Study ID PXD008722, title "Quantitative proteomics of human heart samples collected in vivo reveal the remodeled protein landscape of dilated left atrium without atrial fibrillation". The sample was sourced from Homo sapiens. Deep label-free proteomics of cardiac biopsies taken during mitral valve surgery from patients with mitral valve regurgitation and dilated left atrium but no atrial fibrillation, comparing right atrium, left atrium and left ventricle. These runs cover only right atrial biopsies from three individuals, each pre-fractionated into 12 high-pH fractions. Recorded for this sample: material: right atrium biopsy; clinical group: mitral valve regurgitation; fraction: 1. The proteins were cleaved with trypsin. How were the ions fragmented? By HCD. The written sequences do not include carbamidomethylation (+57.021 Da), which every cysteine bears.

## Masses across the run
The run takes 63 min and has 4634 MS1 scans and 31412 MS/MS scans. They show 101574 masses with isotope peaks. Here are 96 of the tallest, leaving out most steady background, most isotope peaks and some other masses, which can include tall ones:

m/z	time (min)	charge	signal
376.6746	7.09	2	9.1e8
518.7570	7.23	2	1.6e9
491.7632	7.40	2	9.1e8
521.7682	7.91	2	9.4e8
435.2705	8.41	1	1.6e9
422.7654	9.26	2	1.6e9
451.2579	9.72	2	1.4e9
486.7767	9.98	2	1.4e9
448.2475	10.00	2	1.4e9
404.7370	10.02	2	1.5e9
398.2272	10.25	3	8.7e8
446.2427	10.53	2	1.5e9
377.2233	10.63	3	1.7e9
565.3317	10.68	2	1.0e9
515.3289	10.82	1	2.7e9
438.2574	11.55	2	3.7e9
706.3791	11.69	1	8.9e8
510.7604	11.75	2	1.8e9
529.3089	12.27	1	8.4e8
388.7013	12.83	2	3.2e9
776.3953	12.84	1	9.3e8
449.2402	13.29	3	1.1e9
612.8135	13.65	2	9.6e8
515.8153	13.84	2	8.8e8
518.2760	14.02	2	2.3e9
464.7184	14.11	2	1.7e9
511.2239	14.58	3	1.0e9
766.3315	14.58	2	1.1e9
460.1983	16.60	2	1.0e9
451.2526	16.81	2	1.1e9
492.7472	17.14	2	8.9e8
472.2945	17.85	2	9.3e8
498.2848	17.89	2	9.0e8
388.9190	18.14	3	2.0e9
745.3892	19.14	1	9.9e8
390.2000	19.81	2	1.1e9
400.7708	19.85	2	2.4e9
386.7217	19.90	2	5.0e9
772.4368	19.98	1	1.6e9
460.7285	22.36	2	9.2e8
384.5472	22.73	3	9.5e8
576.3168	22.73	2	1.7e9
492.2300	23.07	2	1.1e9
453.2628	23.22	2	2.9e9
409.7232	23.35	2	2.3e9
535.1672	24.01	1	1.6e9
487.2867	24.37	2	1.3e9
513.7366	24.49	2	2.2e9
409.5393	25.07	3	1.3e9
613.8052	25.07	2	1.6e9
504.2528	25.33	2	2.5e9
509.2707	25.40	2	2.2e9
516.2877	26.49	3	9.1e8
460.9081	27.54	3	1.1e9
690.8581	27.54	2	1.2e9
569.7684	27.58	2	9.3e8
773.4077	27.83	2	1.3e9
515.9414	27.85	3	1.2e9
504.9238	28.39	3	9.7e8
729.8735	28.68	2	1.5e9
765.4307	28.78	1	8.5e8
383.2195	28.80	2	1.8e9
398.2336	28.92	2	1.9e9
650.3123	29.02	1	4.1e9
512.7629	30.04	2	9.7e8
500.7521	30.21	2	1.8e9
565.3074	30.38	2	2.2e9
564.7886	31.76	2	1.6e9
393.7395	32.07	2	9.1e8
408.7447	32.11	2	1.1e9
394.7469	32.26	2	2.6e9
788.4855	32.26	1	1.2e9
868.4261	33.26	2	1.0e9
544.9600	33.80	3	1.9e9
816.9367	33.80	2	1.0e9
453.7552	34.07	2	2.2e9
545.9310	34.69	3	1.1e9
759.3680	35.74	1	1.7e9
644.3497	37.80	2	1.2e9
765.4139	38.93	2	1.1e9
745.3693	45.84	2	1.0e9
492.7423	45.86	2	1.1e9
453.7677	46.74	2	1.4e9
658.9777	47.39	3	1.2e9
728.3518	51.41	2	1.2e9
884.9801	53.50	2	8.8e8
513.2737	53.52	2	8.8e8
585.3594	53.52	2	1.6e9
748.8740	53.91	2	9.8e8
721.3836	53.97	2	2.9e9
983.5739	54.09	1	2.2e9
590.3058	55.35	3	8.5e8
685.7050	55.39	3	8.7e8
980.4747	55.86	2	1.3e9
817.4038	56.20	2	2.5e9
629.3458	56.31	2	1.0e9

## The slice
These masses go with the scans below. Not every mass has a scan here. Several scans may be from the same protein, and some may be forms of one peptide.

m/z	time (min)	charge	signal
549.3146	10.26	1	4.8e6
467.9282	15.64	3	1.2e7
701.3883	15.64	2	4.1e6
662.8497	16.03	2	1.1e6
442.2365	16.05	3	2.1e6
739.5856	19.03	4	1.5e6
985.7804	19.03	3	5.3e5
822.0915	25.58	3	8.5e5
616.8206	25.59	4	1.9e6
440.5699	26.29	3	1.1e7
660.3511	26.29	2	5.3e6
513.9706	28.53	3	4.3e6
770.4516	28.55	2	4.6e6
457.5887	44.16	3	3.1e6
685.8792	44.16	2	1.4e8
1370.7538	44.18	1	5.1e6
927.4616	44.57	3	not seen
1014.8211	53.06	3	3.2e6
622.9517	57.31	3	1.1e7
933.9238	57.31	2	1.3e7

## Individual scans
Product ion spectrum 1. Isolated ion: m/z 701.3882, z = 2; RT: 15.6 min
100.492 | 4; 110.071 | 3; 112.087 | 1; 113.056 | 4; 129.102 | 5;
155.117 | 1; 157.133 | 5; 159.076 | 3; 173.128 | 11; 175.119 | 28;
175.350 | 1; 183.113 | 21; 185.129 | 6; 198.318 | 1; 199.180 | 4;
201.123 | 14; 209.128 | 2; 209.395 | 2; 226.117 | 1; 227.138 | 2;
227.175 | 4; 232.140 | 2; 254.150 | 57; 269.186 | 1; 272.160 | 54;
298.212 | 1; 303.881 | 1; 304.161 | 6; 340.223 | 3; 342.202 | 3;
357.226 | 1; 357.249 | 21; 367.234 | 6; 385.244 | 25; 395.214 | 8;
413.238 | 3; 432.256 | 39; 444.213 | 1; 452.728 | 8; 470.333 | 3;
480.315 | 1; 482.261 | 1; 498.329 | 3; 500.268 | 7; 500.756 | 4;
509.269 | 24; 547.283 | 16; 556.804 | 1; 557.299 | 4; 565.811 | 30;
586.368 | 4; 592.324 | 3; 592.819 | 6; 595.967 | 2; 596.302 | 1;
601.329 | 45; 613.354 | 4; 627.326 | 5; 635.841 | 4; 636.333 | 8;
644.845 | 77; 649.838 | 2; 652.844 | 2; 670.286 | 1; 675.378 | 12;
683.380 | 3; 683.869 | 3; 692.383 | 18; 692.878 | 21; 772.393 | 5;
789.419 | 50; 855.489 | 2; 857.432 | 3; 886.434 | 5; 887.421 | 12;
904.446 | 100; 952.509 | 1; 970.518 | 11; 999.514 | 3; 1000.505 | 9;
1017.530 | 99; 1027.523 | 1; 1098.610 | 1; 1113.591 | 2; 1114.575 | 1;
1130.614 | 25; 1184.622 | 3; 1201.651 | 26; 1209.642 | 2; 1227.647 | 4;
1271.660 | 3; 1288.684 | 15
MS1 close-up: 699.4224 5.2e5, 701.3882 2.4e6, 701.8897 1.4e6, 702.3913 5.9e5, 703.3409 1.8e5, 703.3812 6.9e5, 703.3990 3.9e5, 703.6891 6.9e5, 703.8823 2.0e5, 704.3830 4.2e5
Peak labels: 175.119 is y1, 304.161 is y2, 432.256 is y3, 547.283 is y4, 675.378 is y5, 789.419 is y6, 395.214 is y6(2+), 904.446 is y7, 452.728 is y7(2+), 1017.530 is y8, 509.269 is y8(2+), 1130.614 is y9, 565.811 is y9(2+), 1201.651 is y10, 601.329 is y10(2+), 1288.684 is y11, 644.845 is y11(2+), 201.123 is b2, 272.160 is b3, 385.244 is b4, 498.329 is b5, 613.354 is b6, 855.489 is b8, 970.518 is b9, 1098.610 is b10, 1227.647 is b11, 772.393 is y6-NH3, 886.434 is y7-H2O, 887.421 is y7-NH3, 444.213 is y7-NH3(2+), 999.514 is y8-H2O, 1000.505 is y8-NH3, 500.268 is y8-H2O(2+), 500.756 is y8-NH3(2+), 1113.591 is y9-NH3, 556.804 is y9-H2O(2+), 557.299 is y9-NH3(2+), 1184.622 is y10-NH3, 592.324 is y10-H2O(2+), 592.819 is y10-NH3(2+), 1271.660 is y11-NH3, 635.841 is y11-H2O(2+), 636.333 is y11-NH3(2+), 183.113 is b2-H2O, 254.150 is b3-H2O, 367.234 is b4-H2O, 480.315 is b5-H2O, 952.509 is b9-H2O, 1209.642 is b11-H2O, 173.128 is a2, 357.249 is a4, 470.333 is a5, 692.383 is precursor-H2O(2+), 692.878 is precursor-NH3(2+), 157.133 is internal AL-CO, 159.076 is internal SA, 185.129 is internal AL, 199.180 is internal LL-CO, 227.175 is internal LL, 298.212 is internal ALL, 342.202 is internal LLD, 413.238 is internal ALLD, 112.087 is immonium R-NH3
Likeliest peptide: ISALLDNKDKER
Probability correct: 99%
Also possible: n/a
From: Protein phosphatase 1 regulatory subunit 12B (PPP1R12B, O60237)

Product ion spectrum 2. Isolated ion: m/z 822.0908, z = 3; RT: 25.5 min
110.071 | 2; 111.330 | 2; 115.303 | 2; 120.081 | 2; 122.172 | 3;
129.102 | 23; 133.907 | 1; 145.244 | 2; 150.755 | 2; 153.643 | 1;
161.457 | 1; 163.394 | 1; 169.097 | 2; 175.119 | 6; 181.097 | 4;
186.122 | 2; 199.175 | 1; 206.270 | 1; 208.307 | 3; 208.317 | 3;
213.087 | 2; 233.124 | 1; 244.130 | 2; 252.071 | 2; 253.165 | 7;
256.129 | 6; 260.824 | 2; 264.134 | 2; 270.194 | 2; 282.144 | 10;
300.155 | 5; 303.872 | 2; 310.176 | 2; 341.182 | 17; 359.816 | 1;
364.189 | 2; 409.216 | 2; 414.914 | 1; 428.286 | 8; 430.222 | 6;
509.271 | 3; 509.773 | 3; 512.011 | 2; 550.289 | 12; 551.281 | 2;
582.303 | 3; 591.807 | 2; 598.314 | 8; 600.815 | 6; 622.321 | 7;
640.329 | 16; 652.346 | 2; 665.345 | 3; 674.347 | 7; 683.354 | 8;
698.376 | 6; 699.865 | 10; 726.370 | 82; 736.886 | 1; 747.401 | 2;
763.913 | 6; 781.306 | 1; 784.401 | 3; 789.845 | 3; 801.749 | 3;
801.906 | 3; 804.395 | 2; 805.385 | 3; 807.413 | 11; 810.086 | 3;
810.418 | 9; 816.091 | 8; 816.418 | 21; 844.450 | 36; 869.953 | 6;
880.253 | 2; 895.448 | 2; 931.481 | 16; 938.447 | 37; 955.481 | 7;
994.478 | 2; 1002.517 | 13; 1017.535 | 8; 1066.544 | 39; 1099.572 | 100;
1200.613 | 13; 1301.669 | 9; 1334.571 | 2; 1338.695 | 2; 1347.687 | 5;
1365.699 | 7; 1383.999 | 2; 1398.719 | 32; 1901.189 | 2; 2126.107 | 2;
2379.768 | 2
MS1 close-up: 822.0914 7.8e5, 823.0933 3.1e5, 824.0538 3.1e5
Peak labels: 747.401 is y7, 844.450 is y8, 931.481 is y9, 1002.517 is y10, 1099.572 is y11, 550.289 is y11(2+), 1200.613 is y12, 600.815 is y12(2+), 1301.669 is y13, 1398.719 is y14, 699.865 is y14(2+), 763.913 is y15(2+), 869.953 is y17(2+), 784.401 is y22(3+), 270.194 is b2, 430.222 is b3, 598.314 is b5, 726.370 is b6, 938.447 is b8, 1066.544 is b9, 582.303 is b10(2+), 1365.699 is b12, 683.354 is b12(2+), 591.807 is y12-H2O(2+), 253.165 is b2-NH3, 509.271 is b4-H2O, 1347.687 is b12-H2O, 674.347 is b12-H2O(2+), 801.906 is b15-H2O(2+), 698.376 is a6, 816.091 is precursor-H2O(3+), 816.418 is precursor-NH3(3+), 169.097 is internal PA, 213.087 is internal PD, 244.130 is internal DK, 256.129 is internal PAS, 282.144 is internal PTT-H2O, 300.155 is internal PTT, 341.182 is internal PDK, 640.329 is internal PDKPTT
Likeliest peptide: LRCPAQPDKPTTPASPSTSRPSL
Probability correct: 99%
Also possible: n/a
From: Protein phosphatase 1 regulatory subunit 12B (PPP1R12B, O60237)

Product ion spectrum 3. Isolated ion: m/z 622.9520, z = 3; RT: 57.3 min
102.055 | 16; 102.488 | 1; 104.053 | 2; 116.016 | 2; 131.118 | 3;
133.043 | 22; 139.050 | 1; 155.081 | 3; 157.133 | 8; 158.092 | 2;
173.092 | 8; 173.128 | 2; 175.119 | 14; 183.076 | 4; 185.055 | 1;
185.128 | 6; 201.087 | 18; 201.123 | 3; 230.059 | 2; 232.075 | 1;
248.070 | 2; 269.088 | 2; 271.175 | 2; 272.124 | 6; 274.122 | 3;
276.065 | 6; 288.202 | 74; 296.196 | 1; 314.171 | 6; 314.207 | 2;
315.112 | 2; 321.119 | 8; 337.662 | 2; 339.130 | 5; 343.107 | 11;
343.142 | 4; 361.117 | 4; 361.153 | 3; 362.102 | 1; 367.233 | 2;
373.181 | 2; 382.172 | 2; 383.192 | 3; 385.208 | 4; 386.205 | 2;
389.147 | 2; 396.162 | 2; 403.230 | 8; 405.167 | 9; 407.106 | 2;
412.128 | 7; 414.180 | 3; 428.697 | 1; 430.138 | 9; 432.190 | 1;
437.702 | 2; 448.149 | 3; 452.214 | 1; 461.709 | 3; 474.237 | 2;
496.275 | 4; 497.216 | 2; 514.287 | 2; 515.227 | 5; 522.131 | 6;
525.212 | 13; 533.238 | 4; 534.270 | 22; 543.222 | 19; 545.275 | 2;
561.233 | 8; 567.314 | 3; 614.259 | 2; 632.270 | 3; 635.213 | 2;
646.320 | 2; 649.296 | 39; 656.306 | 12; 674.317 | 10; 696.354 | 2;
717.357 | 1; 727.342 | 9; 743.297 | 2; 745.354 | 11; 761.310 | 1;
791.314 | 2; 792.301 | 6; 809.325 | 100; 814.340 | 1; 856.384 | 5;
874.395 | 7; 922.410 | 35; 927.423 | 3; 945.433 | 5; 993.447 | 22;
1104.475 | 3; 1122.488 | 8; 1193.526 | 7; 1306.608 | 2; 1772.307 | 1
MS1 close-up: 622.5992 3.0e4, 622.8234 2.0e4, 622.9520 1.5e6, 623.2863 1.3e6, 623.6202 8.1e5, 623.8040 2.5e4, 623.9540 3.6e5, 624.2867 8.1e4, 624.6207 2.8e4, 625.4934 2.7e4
Peak labels: 175.119 is y1, 288.202 is y2, 403.230 is y3, 534.270 is y4, 649.296 is y5, 809.325 is y6, 405.167 is y6(2+), 922.410 is y7, 461.709 is y7(2+), 993.447 is y8, 1122.488 is y9, 1193.526 is y10, 1306.608 is y11, 201.087 is b2, 361.117 is b3, 448.149 is b4, 561.233 is b5, 674.317 is b6, 745.354 is b7, 874.395 is b8, 945.433 is b9, 158.092 is y1-NH3, 271.175 is y2-NH3, 386.205 is y3-NH3, 632.270 is y5-NH3, 791.314 is y6-H2O, 792.301 is y6-NH3, 396.162 is y6-H2O(2+), 1104.475 is y9-H2O, 183.076 is b2-H2O, 343.107 is b3-H2O, 430.138 is b4-H2O, 543.222 is b5-H2O, 656.306 is b6-H2O, 727.342 is b7-H2O, 856.384 is b8-H2O, 927.423 is b9-H2O, 102.055 is a1, 173.092 is a2, 533.238 is a5, 646.320 is a6, 717.357 is a7, 157.133 is internal LA-CO, 173.128 is internal SI-CO, 185.128 is internal LA, 201.123 is internal SI, 230.059 is internal CS-H2O, 232.075 is internal AC, 248.070 is internal CS, 272.124 is internal AEA, 274.122 is internal LC, 276.065 is internal CD, 296.196 is internal SIL-H2O, 314.171 is internal LAE, 314.207 is internal SIL, 343.142 is internal CSI-H2O, 361.153 is internal CSI, 362.102 is internal DMD, 385.208 is internal LAEA, 389.147 is internal LCD, 407.106 is internal CDM, 432.190 is internal ACSI, 474.237 is internal CSIL, 522.131 is internal CDMD, 104.053 is immonium M, 133.043 is immonium C(cam)
Likeliest peptide: EACSILAEALCDMDIR
Probability correct: 99%
Also possible: n/a
From: Protein phosphatase 1 regulatory subunit 12B (PPP1R12B, O60237)

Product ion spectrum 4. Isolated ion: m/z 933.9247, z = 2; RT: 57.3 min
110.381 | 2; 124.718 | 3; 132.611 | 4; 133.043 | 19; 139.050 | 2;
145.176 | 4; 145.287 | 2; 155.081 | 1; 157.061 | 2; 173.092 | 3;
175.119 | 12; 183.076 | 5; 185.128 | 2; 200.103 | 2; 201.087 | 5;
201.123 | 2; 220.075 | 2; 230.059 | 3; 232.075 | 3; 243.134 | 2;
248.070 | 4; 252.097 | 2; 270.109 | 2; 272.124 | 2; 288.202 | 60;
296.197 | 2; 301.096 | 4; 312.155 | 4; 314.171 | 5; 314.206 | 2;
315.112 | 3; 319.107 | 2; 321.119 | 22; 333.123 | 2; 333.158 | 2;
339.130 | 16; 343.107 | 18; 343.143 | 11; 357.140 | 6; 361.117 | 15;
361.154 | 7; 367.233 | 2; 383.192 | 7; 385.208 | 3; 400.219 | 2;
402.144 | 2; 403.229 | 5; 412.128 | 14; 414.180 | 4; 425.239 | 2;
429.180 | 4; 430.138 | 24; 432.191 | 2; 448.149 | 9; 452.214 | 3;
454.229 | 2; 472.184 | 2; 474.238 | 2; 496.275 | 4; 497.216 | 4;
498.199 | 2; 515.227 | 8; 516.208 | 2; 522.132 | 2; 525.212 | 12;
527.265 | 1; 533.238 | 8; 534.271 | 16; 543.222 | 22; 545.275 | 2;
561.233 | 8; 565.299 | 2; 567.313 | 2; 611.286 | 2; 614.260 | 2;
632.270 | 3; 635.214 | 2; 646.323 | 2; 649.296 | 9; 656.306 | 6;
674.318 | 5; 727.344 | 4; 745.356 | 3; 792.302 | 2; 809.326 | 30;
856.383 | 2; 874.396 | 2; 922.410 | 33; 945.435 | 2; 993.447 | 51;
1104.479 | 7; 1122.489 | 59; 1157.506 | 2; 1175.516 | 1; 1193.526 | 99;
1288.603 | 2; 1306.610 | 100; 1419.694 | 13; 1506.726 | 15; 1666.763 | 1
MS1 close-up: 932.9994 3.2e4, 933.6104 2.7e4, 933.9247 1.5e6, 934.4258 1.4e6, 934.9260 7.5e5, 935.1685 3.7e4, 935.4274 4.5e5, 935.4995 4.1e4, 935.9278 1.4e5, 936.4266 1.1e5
The same neutral mass as scan 3, at another charge and at about the same time. Shared peaks include that scan's y4, y5, y6, y7, y8, y9, y10 and y11.
Peak labels: 175.119 is y1, 288.202 is y2, 403.229 is y3, 534.271 is y4, 649.296 is y5, 809.326 is y6, 922.410 is y7, 993.447 is y8, 1122.489 is y9, 1193.526 is y10, 1306.610 is y11, 1419.694 is y12, 1506.726 is y13, 1666.763 is y14, 201.087 is b2, 361.117 is b3, 448.149 is b4, 561.233 is b5, 674.318 is b6, 745.356 is b7, 874.396 is b8, 945.435 is b9, 632.270 is y5-NH3, 792.302 is y6-NH3, 1104.479 is y9-H2O, 1175.516 is y10-H2O, 1288.603 is y11-H2O, 183.076 is b2-H2O, 343.107 is b3-H2O, 430.138 is b4-H2O, 543.222 is b5-H2O, 656.306 is b6-H2O, 727.344 is b7-H2O, 856.383 is b8-H2O, 173.092 is a2, 333.123 is a3, 533.238 is a5, 646.323 is a6, 185.128 is internal LA, 201.123 is internal SI, 220.075 is internal CS-CO, 230.059 is internal CS-H2O, 232.075 is internal AC, 248.070 is internal CS, 272.124 is internal AEA, 296.197 is internal SIL-H2O, 301.096 is internal ACS-H2O, 314.171 is internal LAE, 314.206 is internal SIL, 319.107 is internal ACS, 343.143 is internal CSI-H2O, 361.154 is internal CSI, 385.208 is internal LAEA, 432.191 is internal ACSI, 474.238 is internal CSIL, 522.132 is internal CDMD, 133.043 is immonium C(cam)
Likeliest peptide: EACSILAEALCDMDIR
Probability correct: 99%
Also possible: n/a
From: Protein phosphatase 1 regulatory subunit 12B (PPP1R12B, O60237)

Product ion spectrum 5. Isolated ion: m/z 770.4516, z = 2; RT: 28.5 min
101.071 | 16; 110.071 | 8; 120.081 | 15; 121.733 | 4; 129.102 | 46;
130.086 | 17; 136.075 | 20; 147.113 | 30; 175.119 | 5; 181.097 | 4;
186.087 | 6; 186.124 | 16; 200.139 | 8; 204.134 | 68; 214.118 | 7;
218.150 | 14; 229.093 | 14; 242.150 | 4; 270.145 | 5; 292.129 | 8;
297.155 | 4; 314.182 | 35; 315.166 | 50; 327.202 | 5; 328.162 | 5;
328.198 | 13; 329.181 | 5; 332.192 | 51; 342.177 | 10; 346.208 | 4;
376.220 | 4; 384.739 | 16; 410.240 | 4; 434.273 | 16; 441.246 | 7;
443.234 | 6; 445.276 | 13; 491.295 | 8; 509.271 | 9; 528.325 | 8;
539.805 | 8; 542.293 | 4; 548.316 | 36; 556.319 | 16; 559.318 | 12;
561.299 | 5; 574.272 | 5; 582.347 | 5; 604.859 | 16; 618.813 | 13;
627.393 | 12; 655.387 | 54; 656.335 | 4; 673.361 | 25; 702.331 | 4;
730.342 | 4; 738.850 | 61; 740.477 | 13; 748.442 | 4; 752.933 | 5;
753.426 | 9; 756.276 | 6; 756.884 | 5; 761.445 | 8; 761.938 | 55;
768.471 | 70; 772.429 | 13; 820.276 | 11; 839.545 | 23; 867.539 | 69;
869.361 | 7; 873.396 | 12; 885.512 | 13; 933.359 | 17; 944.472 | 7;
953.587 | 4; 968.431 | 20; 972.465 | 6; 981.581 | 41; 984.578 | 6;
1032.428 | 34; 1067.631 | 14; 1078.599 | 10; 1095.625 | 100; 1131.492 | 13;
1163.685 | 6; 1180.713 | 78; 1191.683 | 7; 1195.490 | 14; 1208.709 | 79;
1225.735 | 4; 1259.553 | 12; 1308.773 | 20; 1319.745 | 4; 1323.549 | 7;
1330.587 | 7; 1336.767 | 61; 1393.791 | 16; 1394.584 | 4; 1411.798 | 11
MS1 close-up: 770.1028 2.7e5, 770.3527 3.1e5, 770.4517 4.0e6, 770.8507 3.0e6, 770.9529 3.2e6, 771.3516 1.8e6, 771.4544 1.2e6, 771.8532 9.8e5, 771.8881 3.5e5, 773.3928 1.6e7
Peak labels: 147.113 is y1, 204.134 is y2, 332.192 is y3, 445.276 is y4, 559.318 is y5, 673.361 is y6, 772.429 is y7, 885.512 is y8, 984.578 is y9, 1225.735 is y11, 443.234 is b4, 556.319 is b5, 655.387 is b6, 768.471 is b7, 384.739 is b7(2+), 867.539 is b8, 434.273 is b8(2+), 981.581 is b9, 491.295 is b9(2+), 1095.625 is b10, 548.316 is b10(2+), 1208.709 is b11, 604.859 is b11(2+), 1336.767 is b12, 1393.791 is b13, 129.102 is y1-H2O, 130.086 is y1-NH3, 186.124 is y2-H2O, 314.182 is y3-H2O, 315.166 is y3-NH3, 542.293 is y5-NH3, 656.335 is y6-NH3, 1078.599 is b10-NH3, 539.805 is b10-NH3(2+), 1191.683 is b11-NH3, 1319.745 is b12-NH3, 528.325 is a5, 627.393 is a6, 740.477 is a7, 839.545 is a8, 953.587 is a9, 1067.631 is a10, 1180.713 is a11, 1308.773 is a12, 761.445 is precursor-H2O(2+), 761.938 is precursor-NH3(2+), 186.087 is internal GQ, 214.118 is internal VN, 229.093 is internal NN, 242.150 is internal QI, 327.202 is internal LVN, 328.162 is internal VNN, 342.177 is internal NNI, 441.246 is internal LVNN, 101.071 is immonium Q
Likeliest peptide: RTGQIVLVNNIQGK
Probability correct: 99%
Also possible: n/a
From: Dehydrogenase/reductase SDR family member 7C (DHRS7C, A6NNS2)

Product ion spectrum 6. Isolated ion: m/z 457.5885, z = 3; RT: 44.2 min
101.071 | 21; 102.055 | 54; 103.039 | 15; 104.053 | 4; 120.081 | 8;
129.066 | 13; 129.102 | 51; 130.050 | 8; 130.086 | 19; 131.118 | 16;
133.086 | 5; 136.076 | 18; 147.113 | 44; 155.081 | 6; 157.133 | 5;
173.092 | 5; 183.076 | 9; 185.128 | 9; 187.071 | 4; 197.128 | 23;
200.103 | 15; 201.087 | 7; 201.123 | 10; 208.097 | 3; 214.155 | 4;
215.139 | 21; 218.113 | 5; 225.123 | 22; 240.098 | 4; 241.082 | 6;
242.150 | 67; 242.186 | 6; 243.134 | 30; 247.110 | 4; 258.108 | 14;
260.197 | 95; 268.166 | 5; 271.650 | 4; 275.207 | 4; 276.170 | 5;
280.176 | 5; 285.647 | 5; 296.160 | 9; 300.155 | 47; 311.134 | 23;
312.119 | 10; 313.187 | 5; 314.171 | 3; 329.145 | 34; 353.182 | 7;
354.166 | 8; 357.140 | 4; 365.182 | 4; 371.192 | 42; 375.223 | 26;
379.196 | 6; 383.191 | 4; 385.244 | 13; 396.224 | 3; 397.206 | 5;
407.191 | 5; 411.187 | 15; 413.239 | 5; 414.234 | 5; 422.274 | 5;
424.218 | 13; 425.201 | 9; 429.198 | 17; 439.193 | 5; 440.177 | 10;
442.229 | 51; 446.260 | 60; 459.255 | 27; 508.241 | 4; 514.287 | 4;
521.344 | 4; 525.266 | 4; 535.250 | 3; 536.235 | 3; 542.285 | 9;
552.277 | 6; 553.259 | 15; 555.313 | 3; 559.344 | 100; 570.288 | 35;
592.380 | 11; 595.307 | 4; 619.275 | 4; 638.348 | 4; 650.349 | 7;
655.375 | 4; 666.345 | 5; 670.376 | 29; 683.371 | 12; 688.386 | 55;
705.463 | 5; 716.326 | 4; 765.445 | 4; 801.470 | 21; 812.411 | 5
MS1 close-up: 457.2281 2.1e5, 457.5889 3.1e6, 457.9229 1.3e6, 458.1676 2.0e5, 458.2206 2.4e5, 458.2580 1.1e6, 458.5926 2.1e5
Peak labels: 147.113 is y1, 260.197 is y2, 375.223 is y3, 446.260 is y4, 559.344 is y5, 280.176 is y5(2+), 688.386 is y6, 801.470 is y7, 242.150 is b2, 371.192 is b3, 442.229 is b4, 570.288 is b5, 683.371 is b6, 812.411 is b7, 129.102 is y1-H2O, 130.086 is y1-NH3, 242.186 is y2-H2O, 670.376 is y6-H2O, 225.123 is b2-NH3, 353.182 is b3-H2O, 354.166 is b3-NH3, 424.218 is b4-H2O, 425.201 is b4-NH3, 552.277 is b5-H2O, 553.259 is b5-NH3, 666.345 is b6-NH3, 214.155 is a2, 414.234 is a4, 655.375 is a6, 157.133 is internal LA-CO, 173.092 is internal EA-CO, 183.076 is internal EA-H2O, 185.128 is internal LA, 187.071 is internal AD, 200.103 is internal AQ, 201.087 is internal EA, 215.139 is internal LE-CO, 240.098 is internal QE-H2O, 243.134 is internal LE, 258.108 is internal QE, 296.160 is internal ELA-H2O, 300.155 is internal LAD, 311.134 is internal QEA-H2O, 313.187 is internal AQL, 314.171 is internal ELA, 329.145 is internal QEA, 413.239 is internal LADI, 429.198 is internal ELAD, 101.071 is immonium Q, 102.055 is immonium E
Likeliest peptide: LQEAQLELADIK
Probability correct: 98%
Also possible: n/a
From: Protein phosphatase 1 regulatory subunit 12B (PPP1R12B, O60237)

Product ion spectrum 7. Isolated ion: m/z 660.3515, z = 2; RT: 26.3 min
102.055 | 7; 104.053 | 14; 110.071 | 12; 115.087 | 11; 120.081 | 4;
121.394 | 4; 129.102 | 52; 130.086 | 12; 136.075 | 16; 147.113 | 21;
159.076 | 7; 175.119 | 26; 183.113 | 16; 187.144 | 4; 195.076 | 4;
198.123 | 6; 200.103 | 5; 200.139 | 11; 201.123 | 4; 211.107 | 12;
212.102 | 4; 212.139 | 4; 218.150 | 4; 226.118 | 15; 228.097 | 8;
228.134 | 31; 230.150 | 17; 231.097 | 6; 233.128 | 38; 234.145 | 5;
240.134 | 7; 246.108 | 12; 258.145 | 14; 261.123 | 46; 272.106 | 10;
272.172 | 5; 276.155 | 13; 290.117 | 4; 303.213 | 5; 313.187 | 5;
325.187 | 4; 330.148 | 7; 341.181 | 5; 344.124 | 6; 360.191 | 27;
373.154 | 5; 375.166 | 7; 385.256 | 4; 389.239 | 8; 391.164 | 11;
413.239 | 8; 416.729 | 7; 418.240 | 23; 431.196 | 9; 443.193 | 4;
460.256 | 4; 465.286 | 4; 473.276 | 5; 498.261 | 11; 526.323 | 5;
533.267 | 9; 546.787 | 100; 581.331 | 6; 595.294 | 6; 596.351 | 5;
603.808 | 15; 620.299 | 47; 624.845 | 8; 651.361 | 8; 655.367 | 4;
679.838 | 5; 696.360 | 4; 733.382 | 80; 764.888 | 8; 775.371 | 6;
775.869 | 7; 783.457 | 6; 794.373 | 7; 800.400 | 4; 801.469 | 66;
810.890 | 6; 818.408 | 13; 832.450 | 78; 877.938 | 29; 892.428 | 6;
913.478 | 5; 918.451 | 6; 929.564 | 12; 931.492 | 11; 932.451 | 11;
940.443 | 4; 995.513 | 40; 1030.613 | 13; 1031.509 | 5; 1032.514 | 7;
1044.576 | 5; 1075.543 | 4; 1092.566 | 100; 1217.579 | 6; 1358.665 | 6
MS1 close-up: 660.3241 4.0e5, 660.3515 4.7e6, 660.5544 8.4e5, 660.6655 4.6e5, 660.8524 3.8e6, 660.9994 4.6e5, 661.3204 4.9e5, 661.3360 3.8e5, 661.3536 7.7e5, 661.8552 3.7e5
Peak labels: 175.119 is y1, 418.240 is y3, 533.267 is y4, 620.299 is y5, 733.382 is y6, 832.450 is y7, 416.729 is y7(2+), 995.513 is y8, 498.261 is y8(2+), 1092.566 is y9, 546.787 is y9(2+), 603.808 is y10(2+), 228.134 is b2, 325.187 is b3, 1075.543 is y9-NH3, 595.294 is y10-NH3(2+), 211.107 is b2-NH3, 200.139 is a2, 183.113 is internal LS-H2O, 201.123 is internal LS, 212.102 is internal NP, 233.128 is internal PY-CO, 261.123 is internal PY, 360.191 is internal PYV, 375.166 is internal NPY, 473.276 is internal PYVL, 136.075 is immonium Y
Likeliest peptide: INPYVLSDKDR
Probability correct: 99%
Also possible: n/a
From: Leucyl-cystinyl aminopeptidase (LNPEP, Q9UIQ6)

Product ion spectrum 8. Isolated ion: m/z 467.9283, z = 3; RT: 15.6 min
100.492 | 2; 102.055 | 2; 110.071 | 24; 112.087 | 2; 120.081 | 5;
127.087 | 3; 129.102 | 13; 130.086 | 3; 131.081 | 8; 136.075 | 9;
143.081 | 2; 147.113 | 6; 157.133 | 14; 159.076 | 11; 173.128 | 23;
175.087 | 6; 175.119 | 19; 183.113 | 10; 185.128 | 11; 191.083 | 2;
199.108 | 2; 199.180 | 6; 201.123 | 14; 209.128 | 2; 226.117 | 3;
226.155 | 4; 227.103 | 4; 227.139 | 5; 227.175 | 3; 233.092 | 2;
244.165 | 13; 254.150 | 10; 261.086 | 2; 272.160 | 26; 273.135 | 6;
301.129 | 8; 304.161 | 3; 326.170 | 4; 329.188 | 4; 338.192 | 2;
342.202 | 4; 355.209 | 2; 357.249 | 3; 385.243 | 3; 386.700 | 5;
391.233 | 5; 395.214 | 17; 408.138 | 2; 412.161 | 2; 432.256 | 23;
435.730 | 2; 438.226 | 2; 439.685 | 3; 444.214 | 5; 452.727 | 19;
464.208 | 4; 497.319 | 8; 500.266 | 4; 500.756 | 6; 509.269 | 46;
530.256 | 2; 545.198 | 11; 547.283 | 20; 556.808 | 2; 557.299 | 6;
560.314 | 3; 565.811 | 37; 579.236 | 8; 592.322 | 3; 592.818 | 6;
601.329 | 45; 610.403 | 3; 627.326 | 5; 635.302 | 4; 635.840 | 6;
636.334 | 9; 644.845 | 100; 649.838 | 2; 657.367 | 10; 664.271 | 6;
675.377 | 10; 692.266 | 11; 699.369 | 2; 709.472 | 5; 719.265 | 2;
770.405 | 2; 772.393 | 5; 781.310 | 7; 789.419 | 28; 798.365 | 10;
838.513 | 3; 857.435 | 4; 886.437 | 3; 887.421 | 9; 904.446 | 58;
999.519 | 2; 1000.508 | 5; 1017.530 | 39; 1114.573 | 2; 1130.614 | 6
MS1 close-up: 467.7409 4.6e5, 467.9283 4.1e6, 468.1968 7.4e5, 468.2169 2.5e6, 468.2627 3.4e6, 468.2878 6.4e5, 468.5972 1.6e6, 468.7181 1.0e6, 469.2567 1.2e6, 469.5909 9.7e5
Same neutral mass as scan 1, in a different charge state and at about the same time. Recurring here: scan 1's y7, y7(2+), y8, y8(2+), y9, y9(2+), y10(2+) and y11(2+).
Peak labels: 175.119 is y1, 304.161 is y2, 432.256 is y3, 547.283 is y4, 675.377 is y5, 338.192 is y5(2+), 789.419 is y6, 395.214 is y6(2+), 904.446 is y7, 452.727 is y7(2+), 1017.530 is y8, 509.269 is y8(2+), 1130.614 is y9, 565.811 is y9(2+), 601.329 is y10(2+), 644.845 is y11(2+), 201.123 is b2, 272.160 is b3, 385.243 is b4, 530.256 is y4-NH3, 657.367 is y5-H2O, 329.188 is y5-H2O(2+), 772.393 is y6-NH3, 386.700 is y6-NH3(2+), 886.437 is y7-H2O, 887.421 is y7-NH3, 444.214 is y7-NH3(2+), 999.519 is y8-H2O, 1000.508 is y8-NH3, 500.266 is y8-H2O(2+), 500.756 is y8-NH3(2+), 556.808 is y9-H2O(2+), 557.299 is y9-NH3(2+), 592.322 is y10-H2O(2+), 592.818 is y10-NH3(2+), 635.840 is y11-H2O(2+), 636.334 is y11-NH3(2+), 183.113 is b2-H2O, 254.150 is b3-H2O, 173.128 is a2, 244.165 is a3, 357.249 is a4, 131.081 is internal SA-CO, 157.133 is internal AL-CO, 159.076 is internal SA, 185.128 is internal AL, 199.180 is internal LL-CO, 227.175 is internal LL, 342.202 is internal LLD, 102.055 is immonium E, 112.087 is immonium R-NH3
Likeliest peptide: ISALLDNKDKER
Probability correct: 99%
Also possible: n/a
From: Protein phosphatase 1 regulatory subunit 12B (PPP1R12B, O60237)

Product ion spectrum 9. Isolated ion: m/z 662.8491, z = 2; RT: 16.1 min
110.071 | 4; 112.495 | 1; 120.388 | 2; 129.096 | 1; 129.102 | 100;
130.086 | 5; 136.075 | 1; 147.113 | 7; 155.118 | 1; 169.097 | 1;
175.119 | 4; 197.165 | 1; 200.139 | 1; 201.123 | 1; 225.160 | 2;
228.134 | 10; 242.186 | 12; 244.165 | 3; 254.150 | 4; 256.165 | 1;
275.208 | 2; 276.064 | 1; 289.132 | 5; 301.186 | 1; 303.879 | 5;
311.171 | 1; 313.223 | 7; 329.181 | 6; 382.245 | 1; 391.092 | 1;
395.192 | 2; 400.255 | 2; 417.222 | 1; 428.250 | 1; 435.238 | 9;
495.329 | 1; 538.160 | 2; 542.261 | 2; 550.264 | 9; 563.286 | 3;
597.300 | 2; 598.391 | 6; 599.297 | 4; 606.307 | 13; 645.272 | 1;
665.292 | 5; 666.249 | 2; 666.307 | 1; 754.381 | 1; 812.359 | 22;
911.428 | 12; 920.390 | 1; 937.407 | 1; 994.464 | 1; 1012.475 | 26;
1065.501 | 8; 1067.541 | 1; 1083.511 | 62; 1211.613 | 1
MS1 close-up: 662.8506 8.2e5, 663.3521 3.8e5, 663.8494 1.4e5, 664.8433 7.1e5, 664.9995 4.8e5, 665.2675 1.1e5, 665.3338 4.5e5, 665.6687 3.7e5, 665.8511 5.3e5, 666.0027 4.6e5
Peak labels: 147.113 is y1, 275.208 is y2, 435.238 is y3, 550.264 is y4, 665.292 is y5, 812.359 is y6, 911.428 is y7, 1012.475 is y8, 1083.511 is y9, 542.261 is y9(2+), 1211.613 is y10, 606.307 is y10(2+), 242.186 is b2, 313.223 is b3, 129.102 is y1-H2O, 130.086 is y1-NH3, 994.464 is y8-H2O, 1065.501 is y9-H2O, 597.300 is y10-H2O(2+), 225.160 is b2-NH3, 495.329 is b5-H2O, 200.139 is internal KA, 201.123 is internal TV, 276.064 is internal DC, 289.132 is internal CK, 301.186 is internal KAT, 391.092 is internal DDC, 400.255 is internal KATV, 538.160 is internal FDDC
Likeliest peptide: IKATVFDDCKK
Probability correct: 99%
Also possible: n/a
From: Syntaxin-binding protein 3 (STXBP3, O00186)

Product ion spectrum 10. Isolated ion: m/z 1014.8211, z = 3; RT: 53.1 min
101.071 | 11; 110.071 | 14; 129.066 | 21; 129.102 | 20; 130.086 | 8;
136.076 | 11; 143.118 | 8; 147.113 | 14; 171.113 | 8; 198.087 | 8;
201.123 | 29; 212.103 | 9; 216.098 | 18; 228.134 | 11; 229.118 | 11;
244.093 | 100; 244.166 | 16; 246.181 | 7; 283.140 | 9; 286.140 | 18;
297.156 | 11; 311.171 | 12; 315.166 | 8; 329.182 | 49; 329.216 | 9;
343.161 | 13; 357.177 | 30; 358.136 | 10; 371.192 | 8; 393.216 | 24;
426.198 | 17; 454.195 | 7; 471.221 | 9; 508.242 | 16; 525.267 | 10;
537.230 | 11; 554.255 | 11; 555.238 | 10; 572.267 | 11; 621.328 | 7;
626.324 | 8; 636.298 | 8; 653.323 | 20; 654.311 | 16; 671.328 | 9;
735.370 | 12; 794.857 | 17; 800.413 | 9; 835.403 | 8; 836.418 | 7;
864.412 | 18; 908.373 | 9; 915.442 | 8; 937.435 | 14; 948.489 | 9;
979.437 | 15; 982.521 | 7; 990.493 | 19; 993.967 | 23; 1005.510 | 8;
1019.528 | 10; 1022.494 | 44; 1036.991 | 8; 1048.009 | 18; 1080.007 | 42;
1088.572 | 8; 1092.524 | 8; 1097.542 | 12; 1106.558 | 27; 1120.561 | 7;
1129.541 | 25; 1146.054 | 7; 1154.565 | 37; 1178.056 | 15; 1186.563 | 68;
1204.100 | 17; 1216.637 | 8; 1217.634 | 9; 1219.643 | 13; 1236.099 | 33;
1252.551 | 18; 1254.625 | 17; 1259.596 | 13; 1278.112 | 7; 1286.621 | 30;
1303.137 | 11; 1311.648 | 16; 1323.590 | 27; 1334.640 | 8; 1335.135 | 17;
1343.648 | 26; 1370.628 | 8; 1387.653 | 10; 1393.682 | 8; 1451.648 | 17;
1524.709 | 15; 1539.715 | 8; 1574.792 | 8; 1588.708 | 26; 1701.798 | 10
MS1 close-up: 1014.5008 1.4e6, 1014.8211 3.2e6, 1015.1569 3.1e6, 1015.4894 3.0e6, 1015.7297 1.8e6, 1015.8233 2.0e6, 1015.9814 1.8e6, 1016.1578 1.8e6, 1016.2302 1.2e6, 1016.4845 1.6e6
Peak labels: 147.113 is y1, 246.181 is y2, 393.216 is y3, 508.242 is y4, 621.328 is y5, 735.370 is y6, 864.412 is y7, 979.437 is y8, 1092.524 is y9, 1252.551 is y10, 1323.590 is y11, 1451.648 is y12, 1588.708 is y13, 794.857 is y13(2+), 1701.798 is y14, 937.435 is y16(2+), 1022.494 is y18(2+), 1080.007 is y19(2+), 1129.541 is y20(2+), 1186.563 is y21(2+), 1236.099 is y22(2+), 1286.621 is y23(2+), 1343.648 is y24(2+), 129.066 is b2, 244.093 is b3, 357.177 is b4, 471.221 is b5, 572.267 is b6, 671.328 is b7, 129.102 is y1-H2O, 130.086 is y1-NH3, 329.216 is y3-CH4SO, 800.413 is y7-CH4SO, 915.442 is y8-CH4SO, 1387.653 is y12-CH4SO, 1524.709 is y13-CH4SO, 990.493 is y18-CH4SO(2+), 1048.009 is y19-CH4SO(2+), 1097.542 is y20-CH4SO(2+), 1154.565 is y21-CH4SO(2+), 1178.056 is y21-NH3(2+), 1204.100 is y22-CH4SO(2+), 1254.625 is y23-CH4SO(2+), 1278.112 is y23-NH3(2+), 1311.648 is y24-CH4SO(2+), 1334.640 is y24-H2O(2+), 1335.135 is y24-NH3(2+), 454.195 is b5-NH3, 554.255 is b6-H2O, 555.238 is b6-NH3, 653.323 is b7-H2O, 654.311 is b7-NH3, 1574.792 is b16-NH3, 1259.596 is b24-NH3(2+), 101.071 is a2, 216.098 is a3, 329.182 is a4, 143.118 is internal GL-CO, 171.113 is internal GL, 201.123 is internal TV, 228.134 is internal IN, 229.118 is internal DI, 286.140 is internal DGL, 297.156 is internal NTV-H2O, 315.166 is internal NTV, 343.161 is internal DIN, 110.071 is immonium H
Likeliest peptide: GADINTVNVDGLTALHQACIDENLDM[Oxidation]VK
Probability correct: 99%
Also possible: n/a
From: Protein phosphatase 1 regulatory subunit 12B (PPP1R12B, O60237)

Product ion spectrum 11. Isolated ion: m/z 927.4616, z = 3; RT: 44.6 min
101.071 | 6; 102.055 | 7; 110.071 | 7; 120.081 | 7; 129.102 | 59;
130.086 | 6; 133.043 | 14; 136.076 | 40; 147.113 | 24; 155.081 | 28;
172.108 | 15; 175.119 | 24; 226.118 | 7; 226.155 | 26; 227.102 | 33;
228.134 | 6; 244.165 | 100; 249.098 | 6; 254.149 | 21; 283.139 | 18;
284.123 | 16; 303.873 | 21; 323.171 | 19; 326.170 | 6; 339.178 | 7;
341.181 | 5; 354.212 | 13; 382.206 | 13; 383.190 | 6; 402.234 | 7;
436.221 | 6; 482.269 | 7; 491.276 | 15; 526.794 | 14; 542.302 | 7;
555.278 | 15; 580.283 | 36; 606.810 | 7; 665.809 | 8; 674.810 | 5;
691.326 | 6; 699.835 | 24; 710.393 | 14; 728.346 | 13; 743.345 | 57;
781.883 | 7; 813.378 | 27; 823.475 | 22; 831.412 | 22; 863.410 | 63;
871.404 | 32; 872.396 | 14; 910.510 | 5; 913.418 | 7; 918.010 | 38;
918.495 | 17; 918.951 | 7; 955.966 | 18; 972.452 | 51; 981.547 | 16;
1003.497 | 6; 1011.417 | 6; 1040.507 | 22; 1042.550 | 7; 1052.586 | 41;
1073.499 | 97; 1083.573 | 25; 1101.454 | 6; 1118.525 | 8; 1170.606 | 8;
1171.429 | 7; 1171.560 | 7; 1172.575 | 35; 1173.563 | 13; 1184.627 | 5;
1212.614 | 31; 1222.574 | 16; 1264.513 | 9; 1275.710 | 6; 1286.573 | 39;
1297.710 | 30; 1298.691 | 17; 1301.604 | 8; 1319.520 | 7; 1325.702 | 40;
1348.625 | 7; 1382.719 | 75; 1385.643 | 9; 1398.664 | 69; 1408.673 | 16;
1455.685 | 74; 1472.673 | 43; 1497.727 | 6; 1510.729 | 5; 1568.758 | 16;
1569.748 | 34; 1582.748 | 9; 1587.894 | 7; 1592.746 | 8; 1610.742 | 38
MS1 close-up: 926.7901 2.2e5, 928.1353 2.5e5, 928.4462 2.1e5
Peak labels: 175.119 is y1, 580.283 is y5, 743.345 is y6, 871.404 is y7, 972.452 is y8, 1073.499 is y9, 1172.575 is y10, 1301.604 is y11, 1398.664 is y12, 699.835 is y12(2+), 1455.685 is y13, 728.346 is y13(2+), 1568.758 is y14, 542.302 is b5, 710.393 is b7, 823.475 is b8, 910.510 is b9, 981.547 is b10, 491.276 is b10(2+), 1052.586 is b11, 526.794 is b11(2+), 1212.614 is b12, 606.810 is b12(2+), 1325.702 is b13, 1382.719 is b14, 691.326 is y12-NH3(2+), 482.269 is b10-H2O(2+), 1297.710 is a13, 155.081 is internal GP, 226.118 is internal QP, 227.102 is internal PE, 284.123 is internal GPE, 326.170 is internal PEV, 383.190 is internal GPEV, 101.071 is immonium Q, 102.055 is immonium E, 133.043 is immonium C(cam), 136.076 is immonium Y
Likeliest peptide: GLSRQPALSAACLGPEVTTQYGGQYR
Probability correct: 99%
Also possible: n/a
From: Acylamino-acid-releasing enzyme (APEH, P13798)

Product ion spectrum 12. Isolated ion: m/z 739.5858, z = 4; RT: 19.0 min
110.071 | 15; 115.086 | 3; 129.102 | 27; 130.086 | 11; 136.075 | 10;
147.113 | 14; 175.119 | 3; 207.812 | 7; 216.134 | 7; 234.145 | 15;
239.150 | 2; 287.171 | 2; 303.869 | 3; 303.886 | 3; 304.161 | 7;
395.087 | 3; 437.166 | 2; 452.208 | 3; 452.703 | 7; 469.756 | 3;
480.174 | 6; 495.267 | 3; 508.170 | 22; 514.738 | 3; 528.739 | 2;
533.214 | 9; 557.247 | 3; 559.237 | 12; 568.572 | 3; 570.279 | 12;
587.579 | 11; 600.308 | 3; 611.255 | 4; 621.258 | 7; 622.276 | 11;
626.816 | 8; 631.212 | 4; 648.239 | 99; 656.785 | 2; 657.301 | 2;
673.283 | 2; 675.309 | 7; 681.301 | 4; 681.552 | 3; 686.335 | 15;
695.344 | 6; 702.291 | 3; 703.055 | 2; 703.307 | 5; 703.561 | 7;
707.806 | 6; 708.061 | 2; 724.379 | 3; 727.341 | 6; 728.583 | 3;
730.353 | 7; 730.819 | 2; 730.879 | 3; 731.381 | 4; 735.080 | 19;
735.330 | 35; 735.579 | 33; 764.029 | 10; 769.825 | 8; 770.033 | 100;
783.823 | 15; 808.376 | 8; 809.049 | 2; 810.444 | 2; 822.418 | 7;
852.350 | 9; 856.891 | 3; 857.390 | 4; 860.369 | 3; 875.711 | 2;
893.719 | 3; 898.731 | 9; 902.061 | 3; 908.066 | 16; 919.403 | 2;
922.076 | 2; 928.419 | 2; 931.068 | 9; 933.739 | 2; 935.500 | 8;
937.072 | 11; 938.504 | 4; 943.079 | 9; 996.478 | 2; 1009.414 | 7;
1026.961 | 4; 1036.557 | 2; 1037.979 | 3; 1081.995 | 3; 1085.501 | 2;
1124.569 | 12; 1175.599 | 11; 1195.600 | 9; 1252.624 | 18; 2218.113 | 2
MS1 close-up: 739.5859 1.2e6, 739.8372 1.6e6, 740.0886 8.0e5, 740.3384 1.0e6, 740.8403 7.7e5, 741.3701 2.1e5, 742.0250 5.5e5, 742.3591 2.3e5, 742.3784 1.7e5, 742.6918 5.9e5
Peak labels: 147.113 is y1, 234.145 is y2, 810.444 is y7, 938.504 is y8, 469.756 is y8(2+), 1124.569 is y10, 1195.600 is y11, 1252.624 is y12, 626.816 is y12(2+), 695.344 is y13(2+), 856.891 is y15(2+), 1026.961 is y18(2+), 770.033 is y20(3+), 808.376 is y21(3+), 933.739 is y24(3+), 533.214 is b4, 648.239 is b5, 452.208 is b7(2+), 622.276 is b10(2+), 702.291 is b11(2+), 783.823 is b12(2+), 852.350 is b13(2+), 568.572 is b13(3+), 587.579 is b14(3+), 611.255 is b15(3+), 1009.414 is b17(2+), 673.283 is b17(3+), 908.066 is b23(3+), 937.072 is b24(3+), 129.102 is y1-H2O, 130.086 is y1-NH3, 216.134 is y2-H2O, 686.335 is y13-H2O(2+), 631.212 is b5-NH3, 735.080 is precursor-H2O(4+), 735.330 is precursor-NH3(4+), 110.071 is immonium H, 136.075 is immonium Y, 735.579 is precursor-NH3(4+) isotope, 857.390 is y15(2+) isotope
Likeliest peptide: RCTDDVRPQDCYHGAGEQYRGTVSK
Probability correct: 99%
Also possible: n/a
From: Putative macrophage stimulating 1-like protein (MST1L, Q2TV78) (or a close relative)

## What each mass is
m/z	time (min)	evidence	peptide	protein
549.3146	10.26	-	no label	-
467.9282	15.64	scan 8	ISALLDNKDKER	PPP1R12B
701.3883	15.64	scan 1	ISALLDNKDKER	PPP1R12B
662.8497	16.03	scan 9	IKATVFDDCKK	STXBP3
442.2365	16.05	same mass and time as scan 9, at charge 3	IKATVFDDCKK	STXBP3
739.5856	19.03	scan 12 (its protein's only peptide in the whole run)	RCTDDVRPQDCYHGAGEQYRGTVSK	MST1L (or a close relative) (rests on one peptide)
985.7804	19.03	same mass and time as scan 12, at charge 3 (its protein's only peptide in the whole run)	RCTDDVRPQDCYHGAGEQYRGTVSK	MST1L (or a close relative) (rests on one peptide)
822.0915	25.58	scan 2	LRCPAQPDKPTTPASPSTSRPSL	PPP1R12B
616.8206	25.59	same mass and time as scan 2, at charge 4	LRCPAQPDKPTTPASPSTSRPSL	PPP1R12B
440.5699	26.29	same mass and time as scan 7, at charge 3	INPYVLSDKDR	LNPEP
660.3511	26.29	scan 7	INPYVLSDKDR	LNPEP
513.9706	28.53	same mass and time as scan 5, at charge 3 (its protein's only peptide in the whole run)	RTGQIVLVNNIQGK	DHRS7C (rests on one peptide)
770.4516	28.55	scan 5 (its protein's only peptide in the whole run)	RTGQIVLVNNIQGK	DHRS7C (rests on one peptide)
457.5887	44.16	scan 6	LQEAQLELADIK	PPP1R12B
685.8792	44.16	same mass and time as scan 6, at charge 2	LQEAQLELADIK	PPP1R12B
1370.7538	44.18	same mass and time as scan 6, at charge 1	LQEAQLELADIK	PPP1R12B
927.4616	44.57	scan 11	GLSRQPALSAACLGPEVTTQYGGQYR	APEH
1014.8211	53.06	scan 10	GADINTVNVDGLTALHQACIDENLDM[Oxidation]VK	PPP1R12B
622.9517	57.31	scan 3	EACSILAEALCDMDIR	PPP1R12B
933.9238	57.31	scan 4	EACSILAEALCDMDIR	PPP1R12B

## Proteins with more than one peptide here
- Scans 1, 2, 3, 4, 6, 8 and 10: 5 peptides of Protein phosphatase 1 regulatory subunit 12B (PPP1R12B, O60237). These scans cover residues 81-108, 264-279, 477-488, 721-743 and 900-911 of its 982 residues.